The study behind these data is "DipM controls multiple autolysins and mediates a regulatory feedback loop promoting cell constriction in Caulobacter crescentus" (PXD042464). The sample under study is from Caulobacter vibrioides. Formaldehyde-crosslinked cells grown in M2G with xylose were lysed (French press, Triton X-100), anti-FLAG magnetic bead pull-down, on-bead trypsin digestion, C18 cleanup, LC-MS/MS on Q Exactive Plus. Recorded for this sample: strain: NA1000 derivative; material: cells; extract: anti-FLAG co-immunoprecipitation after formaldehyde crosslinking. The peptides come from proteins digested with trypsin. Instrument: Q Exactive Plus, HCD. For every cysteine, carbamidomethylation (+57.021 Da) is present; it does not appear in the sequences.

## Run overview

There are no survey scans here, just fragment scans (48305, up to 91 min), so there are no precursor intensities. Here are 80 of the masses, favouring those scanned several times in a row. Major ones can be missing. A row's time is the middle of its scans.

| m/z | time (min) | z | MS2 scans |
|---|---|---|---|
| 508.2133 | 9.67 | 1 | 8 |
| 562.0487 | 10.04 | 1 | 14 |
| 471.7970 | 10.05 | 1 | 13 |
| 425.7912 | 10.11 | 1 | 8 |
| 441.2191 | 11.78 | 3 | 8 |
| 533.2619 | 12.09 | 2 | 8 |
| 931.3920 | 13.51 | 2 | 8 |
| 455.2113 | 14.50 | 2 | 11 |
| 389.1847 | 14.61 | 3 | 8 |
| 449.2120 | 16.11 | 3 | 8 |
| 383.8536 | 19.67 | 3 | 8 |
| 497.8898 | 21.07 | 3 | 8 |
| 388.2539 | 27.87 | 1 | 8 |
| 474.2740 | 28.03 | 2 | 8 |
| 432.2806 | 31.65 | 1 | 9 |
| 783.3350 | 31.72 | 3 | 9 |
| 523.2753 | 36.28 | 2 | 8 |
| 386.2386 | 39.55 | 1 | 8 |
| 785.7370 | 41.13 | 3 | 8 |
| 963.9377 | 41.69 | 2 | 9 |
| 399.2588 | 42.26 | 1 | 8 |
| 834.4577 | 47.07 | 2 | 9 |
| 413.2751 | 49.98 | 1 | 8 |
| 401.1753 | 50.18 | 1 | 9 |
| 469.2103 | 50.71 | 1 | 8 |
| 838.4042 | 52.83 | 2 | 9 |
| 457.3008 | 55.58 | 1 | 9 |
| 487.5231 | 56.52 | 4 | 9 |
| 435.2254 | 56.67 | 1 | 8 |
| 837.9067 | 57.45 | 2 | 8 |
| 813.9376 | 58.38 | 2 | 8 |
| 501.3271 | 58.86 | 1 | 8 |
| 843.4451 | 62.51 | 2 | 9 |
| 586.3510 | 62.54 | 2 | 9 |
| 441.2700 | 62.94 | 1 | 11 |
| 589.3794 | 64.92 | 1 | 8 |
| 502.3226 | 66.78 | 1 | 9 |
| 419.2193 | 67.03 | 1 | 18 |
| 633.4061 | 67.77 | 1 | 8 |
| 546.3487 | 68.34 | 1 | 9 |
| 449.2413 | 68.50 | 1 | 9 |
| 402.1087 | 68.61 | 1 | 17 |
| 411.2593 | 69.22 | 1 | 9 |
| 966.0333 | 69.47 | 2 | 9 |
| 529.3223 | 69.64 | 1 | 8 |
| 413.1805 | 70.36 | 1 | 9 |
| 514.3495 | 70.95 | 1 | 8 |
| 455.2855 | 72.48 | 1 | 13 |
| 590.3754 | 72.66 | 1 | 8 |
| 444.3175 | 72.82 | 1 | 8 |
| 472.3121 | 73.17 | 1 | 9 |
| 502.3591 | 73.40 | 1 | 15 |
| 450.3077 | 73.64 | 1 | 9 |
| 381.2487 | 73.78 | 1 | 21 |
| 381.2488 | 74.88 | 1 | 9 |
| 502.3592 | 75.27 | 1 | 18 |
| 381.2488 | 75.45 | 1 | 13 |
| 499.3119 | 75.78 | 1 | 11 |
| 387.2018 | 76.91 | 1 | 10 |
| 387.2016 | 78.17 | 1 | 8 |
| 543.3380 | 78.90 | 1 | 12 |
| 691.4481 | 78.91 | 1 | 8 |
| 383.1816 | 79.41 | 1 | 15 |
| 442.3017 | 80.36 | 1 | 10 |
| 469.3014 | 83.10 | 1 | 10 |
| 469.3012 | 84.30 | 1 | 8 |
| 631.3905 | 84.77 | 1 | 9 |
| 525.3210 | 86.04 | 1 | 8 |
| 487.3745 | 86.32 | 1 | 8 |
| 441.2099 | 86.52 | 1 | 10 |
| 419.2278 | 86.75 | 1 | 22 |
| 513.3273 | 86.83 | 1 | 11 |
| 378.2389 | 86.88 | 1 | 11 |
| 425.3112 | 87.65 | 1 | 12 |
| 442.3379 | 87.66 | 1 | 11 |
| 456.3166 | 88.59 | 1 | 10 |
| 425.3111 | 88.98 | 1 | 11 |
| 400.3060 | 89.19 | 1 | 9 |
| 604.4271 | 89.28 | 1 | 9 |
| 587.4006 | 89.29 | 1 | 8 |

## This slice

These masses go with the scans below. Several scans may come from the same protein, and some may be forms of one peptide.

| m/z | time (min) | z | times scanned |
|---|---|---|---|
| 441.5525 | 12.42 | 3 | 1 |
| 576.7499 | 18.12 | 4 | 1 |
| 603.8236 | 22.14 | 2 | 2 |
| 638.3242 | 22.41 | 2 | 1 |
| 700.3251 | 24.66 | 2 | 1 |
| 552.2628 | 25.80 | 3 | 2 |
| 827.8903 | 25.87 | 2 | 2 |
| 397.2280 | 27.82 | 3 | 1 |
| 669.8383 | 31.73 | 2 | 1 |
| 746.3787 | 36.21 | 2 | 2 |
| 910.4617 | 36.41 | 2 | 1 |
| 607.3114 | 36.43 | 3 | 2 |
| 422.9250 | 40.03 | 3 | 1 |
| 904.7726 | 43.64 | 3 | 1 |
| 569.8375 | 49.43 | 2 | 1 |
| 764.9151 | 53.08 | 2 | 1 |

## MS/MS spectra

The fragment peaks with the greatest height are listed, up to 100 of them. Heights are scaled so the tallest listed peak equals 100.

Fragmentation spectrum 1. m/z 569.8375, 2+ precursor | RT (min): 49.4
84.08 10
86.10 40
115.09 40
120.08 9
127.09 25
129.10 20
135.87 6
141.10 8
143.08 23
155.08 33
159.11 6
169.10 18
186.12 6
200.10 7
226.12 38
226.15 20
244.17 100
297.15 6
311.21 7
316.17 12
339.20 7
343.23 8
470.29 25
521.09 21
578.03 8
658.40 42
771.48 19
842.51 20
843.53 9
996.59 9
Best candidate: AAGPALALMVPK 99%
Protein: DUF2987 domain-containing protein (CCNA_02338, A0A0H3C8T8)
Fragment ions:
- y(2), 244.17
- y(3), 343.23
- y(6), 658.40
- y(7), 771.48
- y(8), 842.51
- y(9)^2, 470.29
- y(10), 996.59
- b(2), 143.08
- b(3), 200.10
- b(4), 297.15
- y(1)-18, 129.10
- y(2)-18, 226.15
- a(2), 115.09
- internal GP-28, 127.09
- internal PA-28, 141.10
- internal GP, 155.08
- internal PA, 169.10
- internal AGP, 226.12
- internal ALM, 316.17
- internal GPAL, 339.20
- imm K-17, 84.08
- imm L/I, 86.10

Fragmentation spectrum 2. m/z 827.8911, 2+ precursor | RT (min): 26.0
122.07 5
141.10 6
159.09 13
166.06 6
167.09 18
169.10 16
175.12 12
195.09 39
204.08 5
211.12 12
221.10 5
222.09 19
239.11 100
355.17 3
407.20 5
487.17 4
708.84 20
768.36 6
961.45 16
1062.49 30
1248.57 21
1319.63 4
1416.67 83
Best candidate: THPAWTGGNAQLMDR 90%
Protein: Large ribosomal subunit protein bL31 (rpmE, B8H4M5)
Fragment ions:
- y(1), 175.12
- y(9), 961.45
- y(10), 1062.49
- y(11), 1248.57
- y(12), 1319.63
- y(13), 1416.67
- y(13)^2, 708.84
- b(2), 239.11
- b(4), 407.20
- y(14)-18^2, 768.36
- b(2)-18, 221.10
- a(2), 211.12
- internal PA-28, 141.10
- internal PA, 169.10
- internal PAW, 355.17
- imm W, 159.09

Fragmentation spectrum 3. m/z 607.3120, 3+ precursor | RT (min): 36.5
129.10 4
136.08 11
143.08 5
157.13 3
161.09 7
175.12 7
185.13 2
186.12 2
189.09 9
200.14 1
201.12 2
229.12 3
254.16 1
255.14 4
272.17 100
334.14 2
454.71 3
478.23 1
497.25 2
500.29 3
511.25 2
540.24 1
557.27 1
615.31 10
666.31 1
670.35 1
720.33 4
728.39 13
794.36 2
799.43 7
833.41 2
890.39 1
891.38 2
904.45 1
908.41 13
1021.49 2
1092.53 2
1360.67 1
Best candidate: STYGKEGANLALDIDPR 99%
Protein: Large ribosomal subunit protein bL31 (rpmE, B8H4M5)
Fragment ions:
- y(1), 175.12
- y(2), 272.17
- y(4), 500.29
- y(5), 615.31
- y(6), 728.39
- y(7), 799.43
- b(2), 189.09
- b(6), 666.31
- b(8), 794.36
- b(9), 908.41
- b(9)^2, 454.71
- b(10), 1021.49
- b(10)^2, 511.25
- b(11), 1092.53
- y(2)-18, 254.16
- y(2)-17, 255.14
- b(3)-18, 334.14
- b(9)-18, 890.39
- b(9)-17, 891.38
- a(2), 161.09
- internal LA-28, 157.13
- internal LA, 185.13
- internal GK, 186.12
- internal LD-28, 201.12
- internal LD, 229.12
- internal YGKE, 478.23
- imm Y, 136.08

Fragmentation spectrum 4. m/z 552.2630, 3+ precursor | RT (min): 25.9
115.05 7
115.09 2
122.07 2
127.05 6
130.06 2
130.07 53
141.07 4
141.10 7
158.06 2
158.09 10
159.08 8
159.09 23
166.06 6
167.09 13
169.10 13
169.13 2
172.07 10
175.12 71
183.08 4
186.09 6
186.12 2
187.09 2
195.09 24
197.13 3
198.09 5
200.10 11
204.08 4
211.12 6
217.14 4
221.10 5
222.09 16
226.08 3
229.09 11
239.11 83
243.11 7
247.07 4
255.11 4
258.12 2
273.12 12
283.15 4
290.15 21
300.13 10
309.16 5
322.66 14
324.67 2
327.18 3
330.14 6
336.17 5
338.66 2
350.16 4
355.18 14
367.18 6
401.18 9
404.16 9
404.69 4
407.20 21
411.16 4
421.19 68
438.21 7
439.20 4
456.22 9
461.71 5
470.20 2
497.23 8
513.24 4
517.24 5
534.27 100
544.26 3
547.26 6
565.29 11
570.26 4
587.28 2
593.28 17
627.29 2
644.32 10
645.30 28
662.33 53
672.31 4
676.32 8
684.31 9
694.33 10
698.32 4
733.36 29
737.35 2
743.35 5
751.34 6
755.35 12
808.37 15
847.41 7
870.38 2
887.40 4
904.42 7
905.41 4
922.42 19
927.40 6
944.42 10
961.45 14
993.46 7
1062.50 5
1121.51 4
The same neutral mass as scan 2, in a different charge state and at about the same time. The peaks in common include that scan's b(2), b(4), y(1), y(9) and y(10).
Best candidate: THPAWTGGNAQLMDR 99%
Protein: Large ribosomal subunit protein bL31 (rpmE, B8H4M5)
Fragment ions:
- y(1), 175.12
- y(2), 290.15
- y(3), 421.19
- y(4), 534.27
- y(5), 662.33
- y(6), 733.36
- y(7), 847.41
- y(8), 904.42
- y(9), 961.45
- y(10), 1062.50
- b(2), 239.11
- b(3), 336.17
- b(4), 407.20
- b(5), 593.28
- b(6), 694.33
- b(7), 751.34
- b(8), 808.37
- b(8)^2, 404.69
- b(9), 922.42
- b(9)^2, 461.71
- b(10), 993.46
- b(10)^2, 497.23
- b(11), 1121.51
- y(1)-17, 158.09
- y(2)-17, 273.12
- y(3)-17, 404.16
- y(4)-17, 517.24
- y(5)-18, 644.32
- y(5)-17, 645.30
- y(5)-18^2, 322.66
- y(8)-17, 887.40
- y(9)-17, 944.42
- b(2)-18, 221.10
- b(6)-18, 676.32
- b(6)-18^2, 338.66
- b(7)-18^2, 367.18
- a(2), 211.12
- a(5), 565.29
- internal GG, 115.05
- internal TG-18, 141.07
- internal PA-28, 141.10
- internal TG, 159.08
- internal PA, 169.10
- internal GN, 172.07
- internal NA, 186.09
- internal AQ, 200.10
- internal GGN, 229.09
- internal GNA, 243.11
- internal MD, 247.07
- internal AW, 258.12
- internal GGNA, 300.13
- internal TGGN, 330.14
- internal PAW, 355.18
- internal PAWT, 456.22
- internal PAWTG, 513.24
- internal PAWTGG, 570.26
- imm W, 159.09

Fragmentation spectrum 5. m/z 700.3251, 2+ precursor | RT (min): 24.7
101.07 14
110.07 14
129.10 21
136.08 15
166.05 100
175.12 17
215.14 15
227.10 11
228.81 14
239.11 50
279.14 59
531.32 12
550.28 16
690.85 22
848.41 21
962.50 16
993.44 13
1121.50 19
Relative to scan 4, the neutral mass is about 255.13 Da lighter. Recurring here: scan 4's b(2), b(10) and b(11). Shifted by that mass: scan 4's y(3) to 166.05 (y(1) here), y(4) to 279.14 (y(2) here).
Best candidate: THPAWTGGNAQLM(+15.99) 85%; other 15%
Protein: Large ribosomal subunit protein bL31 (rpmE, B8H4M5)
Fragment ions:
- y(1), 166.05
- y(2), 279.14
- b(2), 239.11
- b(10), 993.44
- b(11), 1121.50
- y(2)-64, 215.14
- imm Q, 101.07
- imm H, 110.07

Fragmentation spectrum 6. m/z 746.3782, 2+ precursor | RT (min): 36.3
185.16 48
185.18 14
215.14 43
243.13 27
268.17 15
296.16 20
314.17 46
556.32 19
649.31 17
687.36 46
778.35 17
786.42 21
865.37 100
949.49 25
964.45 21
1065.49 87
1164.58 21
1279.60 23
Best candidate: ELALTVSESNAAMR 99%
Protein: DUF2987 domain-containing protein (CCNA_02338, A0A0H3C8T8)
Fragment ions:
- y(6), 649.31
- y(7), 778.35
- y(8), 865.37
- y(9), 964.45
- y(10), 1065.49
- b(2), 243.13
- b(3), 314.17
- b(3)-18, 296.16
- a(2), 215.14

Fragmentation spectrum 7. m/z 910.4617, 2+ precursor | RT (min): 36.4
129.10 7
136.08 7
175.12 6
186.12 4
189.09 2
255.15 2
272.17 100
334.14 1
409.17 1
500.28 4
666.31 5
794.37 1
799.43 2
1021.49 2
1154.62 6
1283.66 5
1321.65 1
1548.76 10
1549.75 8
The same neutral mass as scan 3, at another charge and at about the same time. The peaks in common include scan 3's b(2), b(6), b(8), b(10), y(1), y(2), y(4) and y(7).
Best candidate: STYGKEGANLALDIDPR 99%
Protein: Large ribosomal subunit protein bL31 (rpmE, B8H4M5)
Fragment ions:
- y(1), 175.12
- y(2), 272.17
- y(4), 500.28
- y(7), 799.43
- y(11), 1154.62
- y(12), 1283.66
- b(2), 189.09
- b(4), 409.17
- b(6), 666.31
- b(8), 794.37
- b(10), 1021.49
- b(15), 1548.76
- y(2)-17, 255.15
- b(3)-18, 334.14
- internal GK, 186.12
- imm Y, 136.08

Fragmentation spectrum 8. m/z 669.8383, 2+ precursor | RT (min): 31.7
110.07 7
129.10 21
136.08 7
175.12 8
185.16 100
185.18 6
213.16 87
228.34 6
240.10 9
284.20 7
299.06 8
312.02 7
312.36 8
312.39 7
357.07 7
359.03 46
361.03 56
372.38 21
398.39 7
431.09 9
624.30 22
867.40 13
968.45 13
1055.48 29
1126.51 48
Best candidate: VLASTGWGGYAEK 90%
Protein: Quinone oxidoreductase (CCNA_00095, A0A0H3C4H1)
Fragment ions:
- y(6), 624.30
- y(8), 867.40
- y(9), 968.45
- y(10), 1055.48
- y(11), 1126.51
- b(2), 213.16
- b(3), 284.20
- y(1)-18, 129.10
- a(2), 185.16
- imm Y, 136.08

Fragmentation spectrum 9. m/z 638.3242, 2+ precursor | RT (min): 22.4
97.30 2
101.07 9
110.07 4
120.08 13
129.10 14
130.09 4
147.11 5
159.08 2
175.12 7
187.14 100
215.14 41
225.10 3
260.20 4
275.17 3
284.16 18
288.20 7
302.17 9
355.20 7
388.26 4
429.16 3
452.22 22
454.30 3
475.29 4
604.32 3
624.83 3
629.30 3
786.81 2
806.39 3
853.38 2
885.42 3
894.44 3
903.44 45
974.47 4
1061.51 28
Best candidate: TLSAPSDESLAGK 99%
Protein: Flagellar M-ring protein (fliF, Q04954)
Fragment ions:
- y(1), 147.11
- y(3), 275.17
- y(4), 388.26
- y(5), 475.29
- y(6), 604.32
- y(8), 806.39
- y(9), 903.44
- y(9)^2, 452.22
- y(10), 974.47
- y(11), 1061.51
- b(2), 215.14
- b(3), 302.17
- y(1)-18, 129.10
- y(1)-17, 130.09
- y(9)-18, 885.42
- b(3)-18, 284.16
- b(4)-18, 355.20
- a(2), 187.14
- internal SA, 159.08
- internal PSDE, 429.16

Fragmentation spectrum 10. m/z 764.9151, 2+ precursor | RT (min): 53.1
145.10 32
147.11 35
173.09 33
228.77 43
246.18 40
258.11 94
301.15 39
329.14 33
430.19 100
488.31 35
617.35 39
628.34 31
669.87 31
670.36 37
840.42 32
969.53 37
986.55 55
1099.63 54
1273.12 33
Best candidate: TAQEIQQIEELVK 99%
Protein: Flagellar M-ring protein (fliF, Q04954)
Fragment ions:
- y(1), 147.11
- y(2), 246.18
- y(4), 488.31
- y(5), 617.35
- y(8), 986.55
- y(9), 1099.63
- b(2), 173.09
- b(3), 301.15
- b(4), 430.19
- y(8)-17, 969.53
- y(11)-18^2, 669.87
- y(11)-17^2, 670.36
- a(2), 145.10
- internal QE, 258.11
- internal AQE, 329.14

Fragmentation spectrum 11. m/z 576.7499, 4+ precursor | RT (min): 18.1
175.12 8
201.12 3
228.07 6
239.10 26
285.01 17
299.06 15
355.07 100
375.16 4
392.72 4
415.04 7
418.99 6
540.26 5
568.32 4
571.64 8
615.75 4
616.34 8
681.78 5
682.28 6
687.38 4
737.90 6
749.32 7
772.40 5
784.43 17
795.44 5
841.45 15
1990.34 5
Best candidate: not identified

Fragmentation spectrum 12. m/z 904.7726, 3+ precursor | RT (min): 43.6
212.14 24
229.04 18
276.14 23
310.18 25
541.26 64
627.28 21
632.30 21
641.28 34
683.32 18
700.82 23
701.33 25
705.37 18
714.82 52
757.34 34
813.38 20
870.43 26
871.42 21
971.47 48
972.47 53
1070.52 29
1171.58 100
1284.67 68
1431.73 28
Best candidate: M(+15.99)KQDIHPDYHFITVTLTDGSSYK 99%
Protein: Large ribosomal subunit protein bL31 (rpmE, B8H4M5)
Fragment ions:
- y(2), 310.18
- y(5), 541.26
- y(7), 757.34
- y(8), 870.43
- y(9), 971.47
- y(10), 1070.52
- y(11), 1171.58
- y(12), 1284.67
- y(13), 1431.73
- y(17)^2, 972.47
- b(2), 276.14
- b(5), 632.30
- b(10)^2, 641.28
- b(11)^2, 714.82
- b(14)^2, 871.42
- b(2)-64, 212.14
- b(6)-64, 705.37
- b(13)-17^2, 813.38

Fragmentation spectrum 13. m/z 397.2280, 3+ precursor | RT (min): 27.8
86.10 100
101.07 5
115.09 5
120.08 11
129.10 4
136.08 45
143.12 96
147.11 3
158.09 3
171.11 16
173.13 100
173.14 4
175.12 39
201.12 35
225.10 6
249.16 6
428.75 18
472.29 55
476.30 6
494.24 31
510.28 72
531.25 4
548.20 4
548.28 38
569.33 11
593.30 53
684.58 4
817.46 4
Best candidate: GIYLRDPSIR 90%
Protein: protein-glutamate O-methyltransferase (CCNA_03586, A0A0H3CBZ1)
Fragment ions:
- y(1), 175.12
- y(4), 472.29
- y(7)^2, 428.75
- y(8)^2, 510.28
- b(2), 171.11
- y(1)-17, 158.09
- a(2), 143.12
- internal SI-28, 173.13
- internal SI, 201.12
- internal YLRD, 548.28
- imm L/I, 86.10
- imm Y, 136.08

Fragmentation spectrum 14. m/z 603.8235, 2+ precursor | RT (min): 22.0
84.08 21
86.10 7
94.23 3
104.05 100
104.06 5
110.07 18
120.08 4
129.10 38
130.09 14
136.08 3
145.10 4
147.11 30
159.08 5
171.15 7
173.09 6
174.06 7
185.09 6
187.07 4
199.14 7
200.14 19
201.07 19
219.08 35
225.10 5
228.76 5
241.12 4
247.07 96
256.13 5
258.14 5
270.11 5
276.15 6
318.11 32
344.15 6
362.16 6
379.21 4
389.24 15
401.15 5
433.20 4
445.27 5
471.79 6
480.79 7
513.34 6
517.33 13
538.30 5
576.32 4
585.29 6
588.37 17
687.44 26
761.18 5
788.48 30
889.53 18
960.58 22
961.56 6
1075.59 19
Best candidate: MDATTVAKLEK 99%
Protein: DUF3126 domain-containing protein (CCNA_02732, A0A0H3C9V5)
Fragment ions:
- y(1), 147.11
- y(2), 276.15
- y(3), 389.24
- y(4), 517.33
- y(5), 588.37
- y(6), 687.44
- y(7), 788.48
- y(8), 889.53
- y(8)^2, 445.27
- y(9), 960.58
- y(9)^2, 480.79
- y(10), 1075.59
- y(10)^2, 538.30
- b(2), 247.07
- b(3), 318.11
- y(1)-18, 129.10
- y(1)-17, 130.09
- y(2)-18, 258.14
- y(9)-18^2, 471.79
- b(4)-18, 401.15
- a(2), 219.08
- internal AT-28, 145.10
- internal DA-28, 159.08
- internal AT, 173.09
- internal DA, 187.07
- internal AK, 200.14
- imm K-17, 84.08
- imm L/I, 86.10
- imm M, 104.05

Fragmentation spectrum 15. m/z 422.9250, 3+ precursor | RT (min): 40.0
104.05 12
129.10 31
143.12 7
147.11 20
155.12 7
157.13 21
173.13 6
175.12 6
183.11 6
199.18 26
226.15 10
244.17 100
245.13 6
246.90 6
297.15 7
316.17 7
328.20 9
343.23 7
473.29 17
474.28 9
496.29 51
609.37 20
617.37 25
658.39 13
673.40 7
Compared with scan 1, the neutral mass is about 128.09 Da heavier. Shared peaks include scan 1's y(2), y(3) and y(6). Shifted by that mass: that scan's b(3) to 328.20 (b(4) here).
Best candidate: KAAGPALALMVPK 99%
Protein: DUF2987 domain-containing protein (CCNA_02338, A0A0H3C8T8)
Fragment ions:
- y(1), 147.11
- y(2), 244.17
- y(3), 343.23
- y(4), 474.28
- y(6), 658.39
- b(4), 328.20
- b(6), 496.29
- b(7), 609.37
- y(1)-18, 129.10
- y(2)-18, 226.15
- b(2)-17, 183.11
- internal LM, 245.13
- internal AAGP, 297.15
- internal ALM, 316.17
- imm M, 104.05

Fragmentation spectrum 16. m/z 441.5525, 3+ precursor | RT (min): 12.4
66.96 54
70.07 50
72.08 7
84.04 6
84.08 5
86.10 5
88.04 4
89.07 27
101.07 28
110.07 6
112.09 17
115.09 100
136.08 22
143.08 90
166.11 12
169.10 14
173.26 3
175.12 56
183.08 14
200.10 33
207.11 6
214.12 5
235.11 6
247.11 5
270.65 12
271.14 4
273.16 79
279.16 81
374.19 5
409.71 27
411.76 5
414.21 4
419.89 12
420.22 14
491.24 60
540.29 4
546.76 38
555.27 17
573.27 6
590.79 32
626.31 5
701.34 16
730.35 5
Best candidate: AAAQYASDVRDR 99%
Protein: 3-methyl-2-oxobutanoate hydroxymethyltransferase (panB, B8GVL8)
Fragment ions:
- y(1), 175.12
- y(4)^2, 273.16
- y(6)^2, 374.19
- y(7)^2, 409.71
- y(8)^2, 491.24
- y(9)^2, 555.27
- y(10)^2, 590.79
- y(11)^2, 626.31
- b(2), 143.08
- b(3), 214.12
- y(6)-17, 730.35
- y(9)-17^2, 546.76
- a(2), 115.09
- internal AQ, 200.10
- internal YA-28, 207.11
- internal YA, 235.11
- internal AAQ, 271.14
- imm V, 72.08
- imm Q-17, 84.04
- imm D, 88.04
- imm Q, 101.07
- imm R-17, 112.09
- imm Y, 136.08

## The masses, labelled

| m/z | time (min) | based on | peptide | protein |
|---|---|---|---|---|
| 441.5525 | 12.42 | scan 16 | AAAQYASDVRDR | panB |
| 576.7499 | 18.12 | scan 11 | not assigned | - |
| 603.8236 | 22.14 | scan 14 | MDATTVAKLEK | DUF3126 domain-containing protein (A0A0H3C9V5) |
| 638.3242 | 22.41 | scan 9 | TLSAPSDESLAGK | fliF |
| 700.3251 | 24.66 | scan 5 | THPAWTGGNAQLM(+15.99) | rpmE |
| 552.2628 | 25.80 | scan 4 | THPAWTGGNAQLMDR | rpmE |
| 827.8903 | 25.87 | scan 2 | THPAWTGGNAQLMDR | rpmE |
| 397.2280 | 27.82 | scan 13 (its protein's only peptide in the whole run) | GIYLRDPSIR | protein-glutamate O-methyltransferase (A0A0H3CBZ1) (rests on one peptide) |
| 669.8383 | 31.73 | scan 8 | VLASTGWGGYAEK | Quinone oxidoreductase (A0A0H3C4H1) |
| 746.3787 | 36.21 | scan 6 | ELALTVSESNAAMR | DUF2987 domain-containing protein (A0A0H3C8T8) |
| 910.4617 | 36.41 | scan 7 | STYGKEGANLALDIDPR | rpmE |
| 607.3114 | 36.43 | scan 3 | STYGKEGANLALDIDPR | rpmE |
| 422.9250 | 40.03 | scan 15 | KAAGPALALMVPK | DUF2987 domain-containing protein (A0A0H3C8T8) |
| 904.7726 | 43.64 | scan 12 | M(+15.99)KQDIHPDYHFITVTLTDGSSYK | rpmE |
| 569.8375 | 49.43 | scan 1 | AAGPALALMVPK | DUF2987 domain-containing protein (A0A0H3C8T8) |
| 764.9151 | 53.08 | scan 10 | TAQEIQQIEELVK | fliF |

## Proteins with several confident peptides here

- Scans 1, 6 and 15: 3 peptides of DUF2987 domain-containing protein (CCNA_02338, A0A0H3C8T8). These scans cover residues 139-165 of its 225 residues.
- Scans 2, 3, 4, 5, 7 and 12: 4 peptides of Large ribosomal subunit protein bL31 (rpmE, B8H4M5). These scans cover residues 1-23 and 26-57 of its 76 residues.
- Scans 9 and 10: 2 peptides of Flagellar M-ring protein (fliF, Q04954). These scans cover residues 192-204 and 358-370 of its 536 residues.